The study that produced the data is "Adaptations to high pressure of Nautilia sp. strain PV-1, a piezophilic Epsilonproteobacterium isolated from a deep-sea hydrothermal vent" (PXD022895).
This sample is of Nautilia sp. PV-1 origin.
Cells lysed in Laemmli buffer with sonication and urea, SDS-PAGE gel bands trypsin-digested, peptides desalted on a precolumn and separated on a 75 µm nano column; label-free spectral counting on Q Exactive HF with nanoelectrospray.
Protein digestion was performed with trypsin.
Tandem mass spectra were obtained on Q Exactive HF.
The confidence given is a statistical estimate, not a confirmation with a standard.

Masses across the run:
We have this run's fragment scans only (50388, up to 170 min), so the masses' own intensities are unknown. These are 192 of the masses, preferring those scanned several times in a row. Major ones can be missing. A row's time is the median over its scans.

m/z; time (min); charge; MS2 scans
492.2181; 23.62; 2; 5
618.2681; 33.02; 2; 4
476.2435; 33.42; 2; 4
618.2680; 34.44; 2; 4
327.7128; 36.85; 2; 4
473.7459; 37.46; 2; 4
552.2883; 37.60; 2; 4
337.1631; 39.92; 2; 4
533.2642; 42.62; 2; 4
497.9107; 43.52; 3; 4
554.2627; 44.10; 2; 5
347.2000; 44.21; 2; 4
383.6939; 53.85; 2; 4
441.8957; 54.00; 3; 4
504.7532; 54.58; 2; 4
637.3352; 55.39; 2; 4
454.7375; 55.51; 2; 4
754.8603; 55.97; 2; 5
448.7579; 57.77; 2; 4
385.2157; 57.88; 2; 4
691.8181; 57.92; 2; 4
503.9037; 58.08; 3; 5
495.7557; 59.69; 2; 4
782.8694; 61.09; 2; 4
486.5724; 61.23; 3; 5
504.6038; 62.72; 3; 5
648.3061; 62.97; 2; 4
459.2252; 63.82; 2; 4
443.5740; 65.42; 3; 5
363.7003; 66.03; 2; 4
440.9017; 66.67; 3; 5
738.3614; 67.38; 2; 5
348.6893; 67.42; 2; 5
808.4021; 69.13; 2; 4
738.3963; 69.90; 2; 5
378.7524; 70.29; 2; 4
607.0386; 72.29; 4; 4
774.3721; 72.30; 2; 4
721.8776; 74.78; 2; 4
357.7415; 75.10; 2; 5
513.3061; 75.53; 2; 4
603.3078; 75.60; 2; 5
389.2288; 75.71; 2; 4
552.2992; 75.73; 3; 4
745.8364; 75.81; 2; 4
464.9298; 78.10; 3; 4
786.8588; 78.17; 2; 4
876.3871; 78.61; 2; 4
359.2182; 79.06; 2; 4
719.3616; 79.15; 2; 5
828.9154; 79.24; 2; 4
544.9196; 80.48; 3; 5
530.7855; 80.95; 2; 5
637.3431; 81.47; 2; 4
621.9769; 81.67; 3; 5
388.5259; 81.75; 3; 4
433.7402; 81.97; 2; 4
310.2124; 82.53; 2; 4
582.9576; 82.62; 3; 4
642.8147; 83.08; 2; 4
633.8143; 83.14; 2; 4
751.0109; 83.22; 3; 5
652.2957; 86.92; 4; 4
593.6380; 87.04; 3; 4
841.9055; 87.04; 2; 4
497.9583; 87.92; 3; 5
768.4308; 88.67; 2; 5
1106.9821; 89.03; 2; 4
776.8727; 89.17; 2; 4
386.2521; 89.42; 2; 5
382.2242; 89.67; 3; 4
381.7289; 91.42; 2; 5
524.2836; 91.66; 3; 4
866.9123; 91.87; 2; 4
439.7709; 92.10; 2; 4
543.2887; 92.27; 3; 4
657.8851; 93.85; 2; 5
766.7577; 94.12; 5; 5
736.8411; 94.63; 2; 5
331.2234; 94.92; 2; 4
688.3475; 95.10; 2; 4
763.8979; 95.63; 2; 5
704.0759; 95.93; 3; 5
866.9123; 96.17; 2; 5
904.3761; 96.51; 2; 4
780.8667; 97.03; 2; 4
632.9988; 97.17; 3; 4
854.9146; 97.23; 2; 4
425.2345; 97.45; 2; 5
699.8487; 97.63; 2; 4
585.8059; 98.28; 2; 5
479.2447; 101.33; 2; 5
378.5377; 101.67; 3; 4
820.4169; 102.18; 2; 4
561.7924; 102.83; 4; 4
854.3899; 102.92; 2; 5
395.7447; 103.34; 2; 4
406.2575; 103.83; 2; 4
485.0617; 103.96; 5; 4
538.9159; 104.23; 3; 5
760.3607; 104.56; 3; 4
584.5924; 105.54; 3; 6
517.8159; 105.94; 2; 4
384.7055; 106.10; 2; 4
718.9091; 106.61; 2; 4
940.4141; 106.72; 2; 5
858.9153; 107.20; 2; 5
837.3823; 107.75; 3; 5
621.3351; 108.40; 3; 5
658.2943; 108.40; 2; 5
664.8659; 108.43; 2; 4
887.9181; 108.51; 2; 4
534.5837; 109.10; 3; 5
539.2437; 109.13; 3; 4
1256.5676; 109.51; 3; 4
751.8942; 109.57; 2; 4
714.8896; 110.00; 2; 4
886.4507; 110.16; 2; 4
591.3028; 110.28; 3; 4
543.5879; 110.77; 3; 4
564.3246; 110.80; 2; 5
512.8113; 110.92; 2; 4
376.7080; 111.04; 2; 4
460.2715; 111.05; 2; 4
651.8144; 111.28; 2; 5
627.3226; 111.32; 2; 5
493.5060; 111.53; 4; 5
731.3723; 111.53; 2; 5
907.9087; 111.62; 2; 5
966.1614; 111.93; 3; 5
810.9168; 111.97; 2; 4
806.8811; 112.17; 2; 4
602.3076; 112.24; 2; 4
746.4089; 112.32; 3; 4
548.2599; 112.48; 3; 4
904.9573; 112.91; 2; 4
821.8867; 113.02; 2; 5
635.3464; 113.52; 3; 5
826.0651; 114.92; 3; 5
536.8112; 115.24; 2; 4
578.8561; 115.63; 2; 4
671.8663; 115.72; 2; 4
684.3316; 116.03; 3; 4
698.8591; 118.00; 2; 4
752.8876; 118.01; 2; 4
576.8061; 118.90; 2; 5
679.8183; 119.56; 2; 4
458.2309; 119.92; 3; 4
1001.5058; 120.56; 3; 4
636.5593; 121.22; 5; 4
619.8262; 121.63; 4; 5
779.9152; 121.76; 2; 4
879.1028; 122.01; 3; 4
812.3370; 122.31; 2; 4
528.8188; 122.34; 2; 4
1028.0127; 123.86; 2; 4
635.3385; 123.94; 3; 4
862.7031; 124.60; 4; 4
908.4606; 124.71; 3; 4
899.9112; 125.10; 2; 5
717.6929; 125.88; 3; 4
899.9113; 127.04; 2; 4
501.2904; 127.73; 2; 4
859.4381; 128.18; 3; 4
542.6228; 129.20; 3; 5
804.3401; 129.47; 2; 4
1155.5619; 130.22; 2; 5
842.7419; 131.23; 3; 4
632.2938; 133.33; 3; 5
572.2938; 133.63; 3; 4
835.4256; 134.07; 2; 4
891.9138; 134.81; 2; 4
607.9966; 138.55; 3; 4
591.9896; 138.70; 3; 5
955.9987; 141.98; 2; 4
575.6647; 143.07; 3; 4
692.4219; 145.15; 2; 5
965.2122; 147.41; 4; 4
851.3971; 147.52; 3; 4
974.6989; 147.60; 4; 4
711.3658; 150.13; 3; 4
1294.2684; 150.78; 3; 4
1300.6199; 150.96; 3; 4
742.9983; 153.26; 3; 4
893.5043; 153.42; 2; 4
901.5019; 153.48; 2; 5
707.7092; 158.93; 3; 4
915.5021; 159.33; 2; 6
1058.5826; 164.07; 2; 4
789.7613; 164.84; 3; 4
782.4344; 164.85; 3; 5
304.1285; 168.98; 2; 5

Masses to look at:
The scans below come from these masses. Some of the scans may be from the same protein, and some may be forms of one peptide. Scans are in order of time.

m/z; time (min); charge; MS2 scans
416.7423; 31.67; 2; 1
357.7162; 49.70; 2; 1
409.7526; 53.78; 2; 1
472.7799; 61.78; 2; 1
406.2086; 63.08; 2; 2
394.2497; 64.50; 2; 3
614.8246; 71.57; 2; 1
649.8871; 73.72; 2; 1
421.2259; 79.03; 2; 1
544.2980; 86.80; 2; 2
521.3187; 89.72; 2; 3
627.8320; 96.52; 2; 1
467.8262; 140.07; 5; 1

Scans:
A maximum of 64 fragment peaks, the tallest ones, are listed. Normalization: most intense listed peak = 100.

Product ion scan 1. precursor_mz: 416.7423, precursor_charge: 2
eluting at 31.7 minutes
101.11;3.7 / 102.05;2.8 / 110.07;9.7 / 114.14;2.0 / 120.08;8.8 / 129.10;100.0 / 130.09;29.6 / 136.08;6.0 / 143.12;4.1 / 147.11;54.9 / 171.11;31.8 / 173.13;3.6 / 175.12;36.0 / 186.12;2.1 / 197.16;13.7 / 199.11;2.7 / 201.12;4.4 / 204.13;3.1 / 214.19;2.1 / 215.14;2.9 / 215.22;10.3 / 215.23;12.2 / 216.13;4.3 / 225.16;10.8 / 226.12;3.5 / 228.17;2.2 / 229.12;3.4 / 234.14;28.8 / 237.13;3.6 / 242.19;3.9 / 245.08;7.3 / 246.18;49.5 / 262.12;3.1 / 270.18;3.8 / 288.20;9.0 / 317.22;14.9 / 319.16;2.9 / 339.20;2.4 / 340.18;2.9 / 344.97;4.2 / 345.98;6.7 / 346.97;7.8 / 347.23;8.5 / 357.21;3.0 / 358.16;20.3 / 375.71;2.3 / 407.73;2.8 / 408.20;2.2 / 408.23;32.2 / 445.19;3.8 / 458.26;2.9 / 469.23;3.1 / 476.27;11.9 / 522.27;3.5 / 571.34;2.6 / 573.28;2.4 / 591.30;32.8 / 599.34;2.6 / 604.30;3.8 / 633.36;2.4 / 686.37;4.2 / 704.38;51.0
Peak identities: y1 +K = 147.11, y2 +S = 234.14, y3 +L = 347.23, y4 +E = 476.27, y5 +D = 591.30, y6 +L = 704.38, b2 +KL = 242.19, b3 +D = 357.21, b5 +EL = 599.34, b6 +S = 686.37, y1-H2O = 129.10, y1-NH3 = 130.09, y2-H2O = 216.13, y4-H2O = 458.26, y5-H2O = 573.28, b2-NH3 = 225.16, b3-H2O = 339.20, b3-NH3 = 340.18, b4-NH3 = 469.23, a1 = 101.11, a2 = 214.19, a5 = 571.34, parent-H2O(2+) = 407.73, parent-NH3(2+) = 408.23, internal-LS-CO = 173.13, internal-LS = 201.12, internal-LD = 229.12, internal-DE = 245.08, internal-LDE = 358.16, internal-DELS = 445.19, imm. E = 102.05
Peptide call: KLDELSK (likely, 80%) or KIDELSK (unlikely, 20%)
These differ only by I and L, which have the same mass.

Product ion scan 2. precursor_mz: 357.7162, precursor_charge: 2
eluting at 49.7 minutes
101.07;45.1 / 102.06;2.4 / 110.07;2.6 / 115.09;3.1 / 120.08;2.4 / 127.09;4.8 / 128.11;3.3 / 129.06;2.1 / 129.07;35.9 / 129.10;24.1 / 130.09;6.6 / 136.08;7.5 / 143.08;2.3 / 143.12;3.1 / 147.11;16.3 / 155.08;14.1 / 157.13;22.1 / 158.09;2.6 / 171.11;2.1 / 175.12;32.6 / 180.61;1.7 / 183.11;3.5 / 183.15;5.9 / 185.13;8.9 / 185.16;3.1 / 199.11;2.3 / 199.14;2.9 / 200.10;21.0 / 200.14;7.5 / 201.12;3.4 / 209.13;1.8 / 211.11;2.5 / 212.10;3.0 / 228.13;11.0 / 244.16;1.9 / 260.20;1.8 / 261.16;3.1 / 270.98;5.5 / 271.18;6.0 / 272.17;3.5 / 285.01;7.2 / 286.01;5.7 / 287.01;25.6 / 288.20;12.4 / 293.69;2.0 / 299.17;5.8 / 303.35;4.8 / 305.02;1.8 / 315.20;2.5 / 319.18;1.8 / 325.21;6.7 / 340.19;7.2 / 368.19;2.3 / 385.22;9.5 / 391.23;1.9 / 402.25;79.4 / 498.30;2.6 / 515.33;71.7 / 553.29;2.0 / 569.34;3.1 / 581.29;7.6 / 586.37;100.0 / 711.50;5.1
Peak identities: y1 +R = 175.12, y2 +L = 288.20, y3 +N = 402.25, y4 +L = 515.33, y5 +A = 586.37, y5(2+) = 293.69, b2 +GA = 129.07, b3 +A = 200.10, y1-NH3 = 158.09, y2-NH3 = 271.18, y3-NH3 = 385.22, y4-NH3 = 498.30, y5-NH3 = 569.34, a2 = 101.07, internal-AA-CO = 115.09, internal-AA = 143.08, internal-AL-CO = 157.13, internal-AL = 185.13, internal-LN-CO = 200.14, internal-LN = 228.13, internal-ALN = 299.17
Peptide call: GAALNLR (confident, 99%)

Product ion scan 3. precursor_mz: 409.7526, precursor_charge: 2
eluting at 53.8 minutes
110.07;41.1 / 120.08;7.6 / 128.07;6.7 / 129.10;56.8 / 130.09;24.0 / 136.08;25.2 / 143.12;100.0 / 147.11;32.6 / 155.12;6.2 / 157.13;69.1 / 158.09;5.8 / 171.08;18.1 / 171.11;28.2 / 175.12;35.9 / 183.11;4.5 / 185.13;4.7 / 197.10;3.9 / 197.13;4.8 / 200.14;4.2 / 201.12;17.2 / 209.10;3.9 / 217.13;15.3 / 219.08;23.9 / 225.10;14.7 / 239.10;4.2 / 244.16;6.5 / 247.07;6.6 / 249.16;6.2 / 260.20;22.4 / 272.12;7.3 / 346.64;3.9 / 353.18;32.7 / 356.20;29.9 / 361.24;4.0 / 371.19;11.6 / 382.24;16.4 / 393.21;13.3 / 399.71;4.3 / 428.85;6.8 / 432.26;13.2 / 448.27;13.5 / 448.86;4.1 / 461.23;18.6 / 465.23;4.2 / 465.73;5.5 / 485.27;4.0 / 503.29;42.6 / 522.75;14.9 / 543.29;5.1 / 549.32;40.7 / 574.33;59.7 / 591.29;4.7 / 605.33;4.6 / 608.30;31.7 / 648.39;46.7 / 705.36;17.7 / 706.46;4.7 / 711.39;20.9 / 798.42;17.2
Peak identities: y1 +K = 147.11, y2 +I = 260.20, y3 +T = 361.24, y4 +S = 448.27, y5 +T = 549.32, y6 +V = 648.39, b2 +GL = 171.11, y1-H2O = 129.10, y1-NH3 = 130.09, a2 = 143.12
Peptide call: GLVTSTIK (probable, 95%)

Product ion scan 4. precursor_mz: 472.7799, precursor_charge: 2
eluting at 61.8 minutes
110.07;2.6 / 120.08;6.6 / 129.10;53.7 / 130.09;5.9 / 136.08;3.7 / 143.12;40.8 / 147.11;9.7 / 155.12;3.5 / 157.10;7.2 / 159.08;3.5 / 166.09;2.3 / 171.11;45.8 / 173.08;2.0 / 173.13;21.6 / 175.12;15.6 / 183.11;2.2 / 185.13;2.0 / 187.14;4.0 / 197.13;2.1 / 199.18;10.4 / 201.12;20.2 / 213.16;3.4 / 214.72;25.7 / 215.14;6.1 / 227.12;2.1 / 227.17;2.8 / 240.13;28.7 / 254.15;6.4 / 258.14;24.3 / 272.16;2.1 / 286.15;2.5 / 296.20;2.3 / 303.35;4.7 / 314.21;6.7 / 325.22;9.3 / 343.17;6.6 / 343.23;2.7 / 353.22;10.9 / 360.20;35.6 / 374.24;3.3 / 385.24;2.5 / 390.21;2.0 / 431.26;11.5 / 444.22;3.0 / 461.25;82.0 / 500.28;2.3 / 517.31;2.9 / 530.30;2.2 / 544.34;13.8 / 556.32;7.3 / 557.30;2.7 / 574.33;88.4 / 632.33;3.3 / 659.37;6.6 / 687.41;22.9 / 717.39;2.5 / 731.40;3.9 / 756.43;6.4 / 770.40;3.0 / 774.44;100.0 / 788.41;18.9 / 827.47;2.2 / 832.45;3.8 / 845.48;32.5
Peak identities: y1 +R = 175.12, y4 +GGA = 360.20, y5 +T = 461.25, y6 +I = 574.33, y7 +L = 687.41, y8 +S = 774.44, y9 +A = 845.48, b2 +VA = 171.11, b3 +S = 258.14, y3-NH3 = 286.15, y4-NH3 = 343.17, y5-NH3 = 444.22, y6-H2O = 556.32, y6-NH3 = 557.30, y8-H2O = 756.43, y9-H2O = 827.47, b3-H2O = 240.13, b4-H2O = 353.22, a2 = 143.12, internal-AS = 159.08, internal-SL-CO = 173.13, internal-SL-H2O = 183.11, internal-IT-CO = 187.14, internal-IT-H2O = 197.13, internal-LI-CO = 199.18, internal-SL = 201.12, internal-IT = 215.14, internal-LI = 227.17, internal-ASL-H2O = 254.15, internal-ASL = 272.16, internal-SLI-H2O = 296.20, internal-SLI = 314.21, internal-ASLI = 385.24
Peptide call: VASLITGGAR (confident, 99%)

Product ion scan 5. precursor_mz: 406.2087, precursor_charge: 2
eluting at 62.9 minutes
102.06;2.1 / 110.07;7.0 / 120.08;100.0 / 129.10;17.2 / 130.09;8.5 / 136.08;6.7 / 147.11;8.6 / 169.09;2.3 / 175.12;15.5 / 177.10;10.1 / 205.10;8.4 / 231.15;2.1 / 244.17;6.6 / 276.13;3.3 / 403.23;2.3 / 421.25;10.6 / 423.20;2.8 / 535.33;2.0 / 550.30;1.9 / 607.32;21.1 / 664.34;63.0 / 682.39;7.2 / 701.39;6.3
Peak identities: y1 +R = 175.12, y3 +FV = 421.25, y4 +E = 550.30, y5 +G = 607.32, y6 +G = 664.34, b2 +FG = 205.10, a2 = 177.10, imm. E = 102.06, imm. F = 120.08
Peptide call: FGGEFVR (confident, 99%)

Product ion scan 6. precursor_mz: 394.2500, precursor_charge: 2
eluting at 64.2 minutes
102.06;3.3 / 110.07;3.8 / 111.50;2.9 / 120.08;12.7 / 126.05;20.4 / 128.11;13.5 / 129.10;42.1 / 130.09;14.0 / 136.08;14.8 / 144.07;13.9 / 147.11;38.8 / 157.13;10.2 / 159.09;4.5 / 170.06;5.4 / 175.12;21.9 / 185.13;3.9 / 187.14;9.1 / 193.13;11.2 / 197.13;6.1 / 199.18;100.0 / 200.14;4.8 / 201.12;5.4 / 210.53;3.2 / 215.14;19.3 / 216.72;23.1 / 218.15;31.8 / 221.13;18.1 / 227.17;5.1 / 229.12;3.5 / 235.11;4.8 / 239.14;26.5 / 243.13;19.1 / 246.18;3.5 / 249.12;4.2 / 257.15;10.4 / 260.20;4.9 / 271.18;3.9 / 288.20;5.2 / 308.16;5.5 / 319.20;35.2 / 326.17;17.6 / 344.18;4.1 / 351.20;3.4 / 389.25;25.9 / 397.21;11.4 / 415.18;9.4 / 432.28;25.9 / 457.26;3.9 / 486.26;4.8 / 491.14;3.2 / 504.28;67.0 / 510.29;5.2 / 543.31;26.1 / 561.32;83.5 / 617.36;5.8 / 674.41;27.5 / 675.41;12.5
Peak identities: y1 +K = 147.11, y2 +A = 218.15, y3 +T = 319.20, y4 +L = 432.28, y5 +E = 561.32, y6 +I = 674.41, b2 +LI = 227.17, y1-H2O = 129.10, y1-NH3 = 130.09, y2-H2O = 200.14, y2-NH3 = 201.12, y5-H2O = 543.31, a2 = 199.18, internal-LT-CO = 187.14, internal-LT-H2O = 197.13, internal-LT = 215.14, internal-IE = 243.13, internal-ELT-H2O = 326.17, internal-ELT = 344.18, internal-IELT = 457.26, imm. E = 102.06
Peptide call: LIELTAK (confident, 99%)

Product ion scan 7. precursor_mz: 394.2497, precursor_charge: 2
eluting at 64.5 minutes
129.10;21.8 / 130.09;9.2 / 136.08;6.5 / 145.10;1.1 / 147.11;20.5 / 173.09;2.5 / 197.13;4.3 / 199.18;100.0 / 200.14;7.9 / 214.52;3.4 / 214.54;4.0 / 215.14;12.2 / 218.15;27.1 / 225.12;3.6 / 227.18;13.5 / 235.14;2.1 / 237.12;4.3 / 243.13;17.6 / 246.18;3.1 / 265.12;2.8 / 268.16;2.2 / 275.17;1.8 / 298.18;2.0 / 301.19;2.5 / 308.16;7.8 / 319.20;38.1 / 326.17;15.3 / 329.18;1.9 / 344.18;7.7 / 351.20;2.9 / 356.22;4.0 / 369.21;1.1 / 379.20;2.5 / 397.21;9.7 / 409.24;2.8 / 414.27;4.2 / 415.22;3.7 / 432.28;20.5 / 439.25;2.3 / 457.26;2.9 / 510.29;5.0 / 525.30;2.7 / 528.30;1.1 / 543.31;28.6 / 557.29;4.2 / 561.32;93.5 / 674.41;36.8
The same precursor as scan 6 and at about the same time. The peaks in common include that scan's b2, y1, y2, y3, y4, y5 and y6.
Peak identities: y1 +K = 147.11, y2 +A = 218.15, y3 +T = 319.20, y4 +L = 432.28, y5 +E = 561.32, y6 +I = 674.41, b2 +LI = 227.18, b3 +E = 356.22, y1-H2O = 129.10, y1-NH3 = 130.09, y2-H2O = 200.14, y3-H2O = 301.19, y4-H2O = 414.27, y5-H2O = 543.31, a2 = 199.18, internal-TA-CO = 145.10, internal-TA = 173.09, internal-LT-H2O = 197.13, internal-LT = 215.14, internal-IE-H2O = 225.12, internal-IE = 243.13, internal-ELT-H2O = 326.17, internal-ELT = 344.18, internal-ELTA = 415.22, internal-IELT = 457.26
Peptide call: LIELTAK (confident, 99%)

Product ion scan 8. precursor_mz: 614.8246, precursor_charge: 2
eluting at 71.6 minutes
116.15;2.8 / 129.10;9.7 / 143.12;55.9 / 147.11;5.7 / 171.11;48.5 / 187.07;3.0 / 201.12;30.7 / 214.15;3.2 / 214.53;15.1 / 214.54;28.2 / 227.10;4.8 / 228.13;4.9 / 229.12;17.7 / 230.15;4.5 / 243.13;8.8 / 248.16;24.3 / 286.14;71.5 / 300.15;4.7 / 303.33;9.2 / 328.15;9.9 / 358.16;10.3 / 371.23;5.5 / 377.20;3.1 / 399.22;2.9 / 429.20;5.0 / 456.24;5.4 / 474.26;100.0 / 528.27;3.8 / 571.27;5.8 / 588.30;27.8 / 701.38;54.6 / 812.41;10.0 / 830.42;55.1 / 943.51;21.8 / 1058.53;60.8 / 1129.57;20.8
Peak identities: y1 +K = 147.11, y2 +T = 248.16, y3 +E = 377.20, y4 +P = 474.26, y5 +N = 588.30, y6 +L = 701.38, y7 +E = 830.42, y8 +L = 943.51, y9 +D = 1058.53, y10 +A = 1129.57, b2 +VA = 171.11, b3 +D = 286.14, b4 +L = 399.22, b5 +E = 528.27, y1-H2O = 129.10, y2-H2O = 230.15, y4-H2O = 456.24, y5-NH3 = 571.27, y7-H2O = 812.41, a2 = 143.12, a4 = 371.23, internal-AD = 187.07, internal-DL-CO = 201.12, internal-PE = 227.10, internal-LN = 228.13, internal-DL = 229.12, internal-LE = 243.13, internal-ADL = 300.15, internal-PET = 328.15, internal-DLE = 358.16, internal-ADLE = 429.20
Peptide call: VADLELNPETK (confident, 99%)

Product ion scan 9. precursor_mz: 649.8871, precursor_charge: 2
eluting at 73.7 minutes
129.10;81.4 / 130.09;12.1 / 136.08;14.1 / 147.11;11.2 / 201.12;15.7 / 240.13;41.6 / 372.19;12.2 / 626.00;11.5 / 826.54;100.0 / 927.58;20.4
Peak identities: y1 +K = 147.11, y8 = 826.54, y9 +T = 927.58, b3 +EKN = 372.19, y1-H2O = 129.10, y1-NH3 = 130.09, y2-NH3 = 201.12, b2-H2O = 240.13
Peptide call: EKNTPALILTAK (probable, 90%)

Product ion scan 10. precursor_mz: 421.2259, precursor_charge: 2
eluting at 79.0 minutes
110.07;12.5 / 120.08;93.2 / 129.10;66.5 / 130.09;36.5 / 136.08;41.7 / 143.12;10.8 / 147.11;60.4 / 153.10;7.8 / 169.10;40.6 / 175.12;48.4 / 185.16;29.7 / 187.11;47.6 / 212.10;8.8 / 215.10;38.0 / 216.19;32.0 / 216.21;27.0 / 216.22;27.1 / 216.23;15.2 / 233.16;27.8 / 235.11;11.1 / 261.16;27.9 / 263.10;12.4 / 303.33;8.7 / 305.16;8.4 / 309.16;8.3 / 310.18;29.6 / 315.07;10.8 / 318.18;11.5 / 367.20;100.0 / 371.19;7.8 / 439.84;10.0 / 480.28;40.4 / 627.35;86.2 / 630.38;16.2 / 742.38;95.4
Peak identities: y1 +K = 147.11, y2 +Y = 310.18, y3 +G = 367.20, y4 +I = 480.28, y5 +F = 627.35, y6 +D = 742.38, b2 +VD = 215.10, y1-H2O = 129.10, y1-NH3 = 130.09, a2 = 187.11, internal-FI-CO = 233.16, internal-DF-CO = 235.11, internal-FI = 261.16, internal-DF = 263.10, internal-FIG = 318.18, imm. F = 120.08, imm. Y = 136.08
Peptide call: VDFIGYK (confident, 99%)

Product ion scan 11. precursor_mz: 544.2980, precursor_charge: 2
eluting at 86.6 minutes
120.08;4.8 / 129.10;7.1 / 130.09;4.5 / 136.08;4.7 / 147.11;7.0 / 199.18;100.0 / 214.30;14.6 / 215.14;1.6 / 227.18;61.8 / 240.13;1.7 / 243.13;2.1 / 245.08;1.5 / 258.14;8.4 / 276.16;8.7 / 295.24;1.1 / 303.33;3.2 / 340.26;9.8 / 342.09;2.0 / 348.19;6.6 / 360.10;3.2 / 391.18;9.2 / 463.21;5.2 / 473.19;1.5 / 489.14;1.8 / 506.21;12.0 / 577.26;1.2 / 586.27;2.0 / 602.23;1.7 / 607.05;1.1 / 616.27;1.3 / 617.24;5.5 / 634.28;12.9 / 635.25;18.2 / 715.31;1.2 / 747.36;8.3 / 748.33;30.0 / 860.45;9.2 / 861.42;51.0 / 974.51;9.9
Peak identities: y1 +K = 147.11, y2 +E = 276.16, y3 +D = 391.18, y4 +D = 506.21, y5 +E = 635.25, y6 +I = 748.33, y7 +L = 861.42, y8 +L = 974.51, b2 +IL = 227.18, b3 +L = 340.26, y1-H2O = 129.10, y1-NH3 = 130.09, y2-H2O = 258.14, y5-H2O = 617.24, a2 = 199.18, internal-IE-CO = 215.14, internal-IE = 243.13, internal-ED = 245.08, internal-EDD-H2O = 342.09, internal-EDD = 360.10, internal-IEDD = 473.19, internal-EDDE = 489.14
Peptide call: ILLIEDDEK (confident, 99%)

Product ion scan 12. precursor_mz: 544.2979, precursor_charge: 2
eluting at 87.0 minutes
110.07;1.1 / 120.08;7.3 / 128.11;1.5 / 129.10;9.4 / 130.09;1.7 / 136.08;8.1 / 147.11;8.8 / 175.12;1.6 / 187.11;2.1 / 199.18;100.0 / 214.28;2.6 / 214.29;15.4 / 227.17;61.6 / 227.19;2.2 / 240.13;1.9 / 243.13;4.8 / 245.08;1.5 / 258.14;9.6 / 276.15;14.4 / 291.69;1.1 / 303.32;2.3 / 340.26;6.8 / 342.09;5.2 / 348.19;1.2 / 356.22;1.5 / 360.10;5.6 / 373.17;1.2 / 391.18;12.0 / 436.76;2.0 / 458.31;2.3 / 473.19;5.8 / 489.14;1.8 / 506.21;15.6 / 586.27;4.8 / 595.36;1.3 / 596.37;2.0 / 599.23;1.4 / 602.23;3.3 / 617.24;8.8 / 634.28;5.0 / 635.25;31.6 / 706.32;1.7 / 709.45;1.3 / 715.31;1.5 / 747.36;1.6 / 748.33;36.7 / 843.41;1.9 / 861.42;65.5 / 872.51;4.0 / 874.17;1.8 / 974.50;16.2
The same precursor as scan 11 and at about the same time. Shared peaks include scan 11's y1, y2, y3, y4, y5, y6, y7 and y8.
Peak identities: y1 +K = 147.11, y2 +E = 276.15, y3 +D = 391.18, y4 +D = 506.21, y5 +E = 635.25, y6 +I = 748.33, y7 +L = 861.42, y8 +L = 974.50, b2 +IL = 227.17, b3 +L = 340.26, y1-H2O = 129.10, y1-NH3 = 130.09, y2-H2O = 258.14, y3-H2O = 373.17, y5-H2O = 617.24, y7-H2O = 843.41, a2 = 199.18, internal-IE = 243.13, internal-ED = 245.08, internal-EDD-H2O = 342.09, internal-LIE = 356.22, internal-EDD = 360.10, internal-IEDD = 473.19, internal-EDDE = 489.14
Peptide call: ILLIEDDEK (confident, 99%)

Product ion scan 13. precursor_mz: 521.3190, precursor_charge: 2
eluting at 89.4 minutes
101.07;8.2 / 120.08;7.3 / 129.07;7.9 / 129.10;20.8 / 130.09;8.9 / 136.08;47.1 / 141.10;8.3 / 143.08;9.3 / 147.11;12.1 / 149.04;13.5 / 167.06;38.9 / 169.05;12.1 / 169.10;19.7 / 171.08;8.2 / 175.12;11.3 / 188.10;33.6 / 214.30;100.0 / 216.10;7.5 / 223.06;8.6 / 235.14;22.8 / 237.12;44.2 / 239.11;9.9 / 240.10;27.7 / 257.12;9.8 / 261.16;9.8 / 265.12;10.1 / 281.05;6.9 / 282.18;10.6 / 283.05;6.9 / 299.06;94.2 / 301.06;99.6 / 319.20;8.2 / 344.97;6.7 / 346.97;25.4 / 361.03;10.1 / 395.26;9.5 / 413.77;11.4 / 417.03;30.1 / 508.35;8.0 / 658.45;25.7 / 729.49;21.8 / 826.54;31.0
Peak identities: y1 +K = 147.11, y3 +TA = 319.20, y6 +LIL = 658.45, y7 +A = 729.49, y8 +P = 826.54, y8(2+) = 413.77, b2 +NT = 216.10, y1-H2O = 129.10, y1-NH3 = 130.09, a2 = 188.10
Peptide call: NTPALILTAK (confident, 99%)

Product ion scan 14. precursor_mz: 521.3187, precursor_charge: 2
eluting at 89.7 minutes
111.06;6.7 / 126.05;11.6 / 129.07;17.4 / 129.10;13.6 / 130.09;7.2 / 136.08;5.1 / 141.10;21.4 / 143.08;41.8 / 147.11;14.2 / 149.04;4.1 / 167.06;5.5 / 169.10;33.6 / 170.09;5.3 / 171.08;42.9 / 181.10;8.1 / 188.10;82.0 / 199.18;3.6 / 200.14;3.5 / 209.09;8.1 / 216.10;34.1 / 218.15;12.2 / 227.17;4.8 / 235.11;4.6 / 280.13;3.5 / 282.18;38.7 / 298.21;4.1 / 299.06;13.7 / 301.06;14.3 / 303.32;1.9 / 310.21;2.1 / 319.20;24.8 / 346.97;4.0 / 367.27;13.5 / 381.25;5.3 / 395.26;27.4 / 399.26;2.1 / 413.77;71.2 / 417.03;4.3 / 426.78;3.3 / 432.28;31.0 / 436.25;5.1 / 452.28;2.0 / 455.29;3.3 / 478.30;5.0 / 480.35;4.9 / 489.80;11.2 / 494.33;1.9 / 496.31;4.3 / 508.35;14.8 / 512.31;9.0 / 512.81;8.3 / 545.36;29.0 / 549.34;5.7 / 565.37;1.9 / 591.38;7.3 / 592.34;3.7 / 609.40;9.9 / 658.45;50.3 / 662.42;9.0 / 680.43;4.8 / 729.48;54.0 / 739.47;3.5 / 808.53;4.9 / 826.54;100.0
Same precursor as scan 13 and at about the same time. Shared peaks include that scan's b2, y1, y3, y6, y7, y8 and y8(2+).
Peak identities: y1 +K = 147.11, y2 +A = 218.15, y3 +T = 319.20, y4 +L = 432.28, y5 +I = 545.36, y6 +L = 658.45, y7 +A = 729.48, y8 +P = 826.54, y8(2+) = 413.77, b2 +NT = 216.10, y1-H2O = 129.10, y1-NH3 = 130.09, y2-H2O = 200.14, y8-H2O = 808.53, y9-H2O(2+) = 455.29, b6-H2O = 592.34, a2 = 188.10, parent-H2O(2+) = 512.31, parent-NH3(2+) = 512.81, internal-PA-CO = 141.10, internal-PA = 169.10, internal-LI-CO = 199.18, internal-LI = 227.17, internal-PAL = 282.18, internal-ALI = 298.21, internal-PALI = 395.26, internal-ILTA = 399.26, internal-PALIL = 508.35, internal-PALILT = 609.40
Peptide call: NTPALILTAK (confident, 99%)

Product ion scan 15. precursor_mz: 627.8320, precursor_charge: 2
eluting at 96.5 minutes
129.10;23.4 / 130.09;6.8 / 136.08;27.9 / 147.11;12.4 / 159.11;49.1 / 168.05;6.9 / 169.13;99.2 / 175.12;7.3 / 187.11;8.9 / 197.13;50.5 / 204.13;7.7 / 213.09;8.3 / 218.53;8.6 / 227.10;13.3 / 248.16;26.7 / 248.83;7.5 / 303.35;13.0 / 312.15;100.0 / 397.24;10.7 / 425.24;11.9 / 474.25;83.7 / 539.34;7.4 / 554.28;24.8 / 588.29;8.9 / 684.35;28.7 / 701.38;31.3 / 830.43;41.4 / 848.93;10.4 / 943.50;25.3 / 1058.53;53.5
Against scan 8, this peptide measures about 26.01 Da heavier. Shared peaks include that scan's y1, y2, y4, y5, y6, y7, y8 and y9. Moved by the same mass: that scan's b2 to 197.13, b3 to 312.15, b4 to 425.24, b5 to 554.28.
Peak identities: y1 +K = 147.11, y2 +T = 248.16, y4 +PE = 474.25, y5 +N = 588.29, y6 +L = 701.38, y7 +E = 830.43, y8 +L = 943.50, y9 +D = 1058.53, b2 +(+26)-VA = 197.13, b3 +D = 312.15, b4 +L = 425.24, b5 +E = 554.28, y1-H2O = 129.10, y1-NH3 = 130.09, y6-NH3 = 684.35, a2 = 169.13, a4 = 397.24, internal-PE = 227.10
Peptide call: (+26)-VADLELNPETK (probable, 85%)

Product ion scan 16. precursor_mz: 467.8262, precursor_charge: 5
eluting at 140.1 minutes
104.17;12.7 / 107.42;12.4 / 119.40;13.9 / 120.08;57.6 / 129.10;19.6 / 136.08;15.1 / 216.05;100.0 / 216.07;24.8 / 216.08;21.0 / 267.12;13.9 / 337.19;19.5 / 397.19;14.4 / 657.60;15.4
Peak identities: nothing assigned
Peptide call: no confident match

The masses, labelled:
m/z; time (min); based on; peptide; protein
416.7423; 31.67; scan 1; KLDELSK (I or L uncertain); HPt domain-containing protein (B9L5M7)
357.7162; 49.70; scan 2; GAALNLR; HPt domain-containing protein (B9L5M7)
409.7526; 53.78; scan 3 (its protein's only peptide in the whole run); GLVTSTIK; Cyclic nucleotide-binding domain protein (B9L7S1) (rests on one peptide)
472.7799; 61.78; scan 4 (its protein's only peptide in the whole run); VASLITGGAR; amt (rests on one peptide)
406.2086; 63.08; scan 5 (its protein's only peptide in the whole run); FGGEFVR; rpmA (rests on one peptide)
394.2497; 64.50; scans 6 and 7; LIELTAK; Response regulator receiver domain protein (B9L7R6)
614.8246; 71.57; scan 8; VADLELNPETK; Response regulator receiver domain protein (B9L7R6)
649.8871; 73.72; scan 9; EKNTPALILTAK; Response regulator receiver domain protein (B9L7R6)
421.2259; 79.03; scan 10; VDFIGYK; rpsR
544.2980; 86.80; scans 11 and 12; ILLIEDDEK; Response regulator receiver domain protein (B9L7R6)
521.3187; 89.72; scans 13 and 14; NTPALILTAK; Response regulator receiver domain protein (B9L7R6)
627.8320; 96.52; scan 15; (+26)-VADLELNPETK; Response regulator receiver domain protein (B9L7R6)
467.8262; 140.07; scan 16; not assigned; -

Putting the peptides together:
- Scans 1 and 2: 2 peptides of HPt domain-containing protein (NAMH_1272, B9L5M7, Nautilia profundicola). These scans cover residues 285-291 and 301-307 of its 402 residues.
- Scans 6, 7, 8, 9, 11, 12, 13, 14 and 15: 5 peptides of Response regulator receiver domain protein (NAMH_0250, B9L7R6, Nautilia profundicola). These scans cover residues 3-11, 69-80, 127-137 and 145-151 of its 221 residues.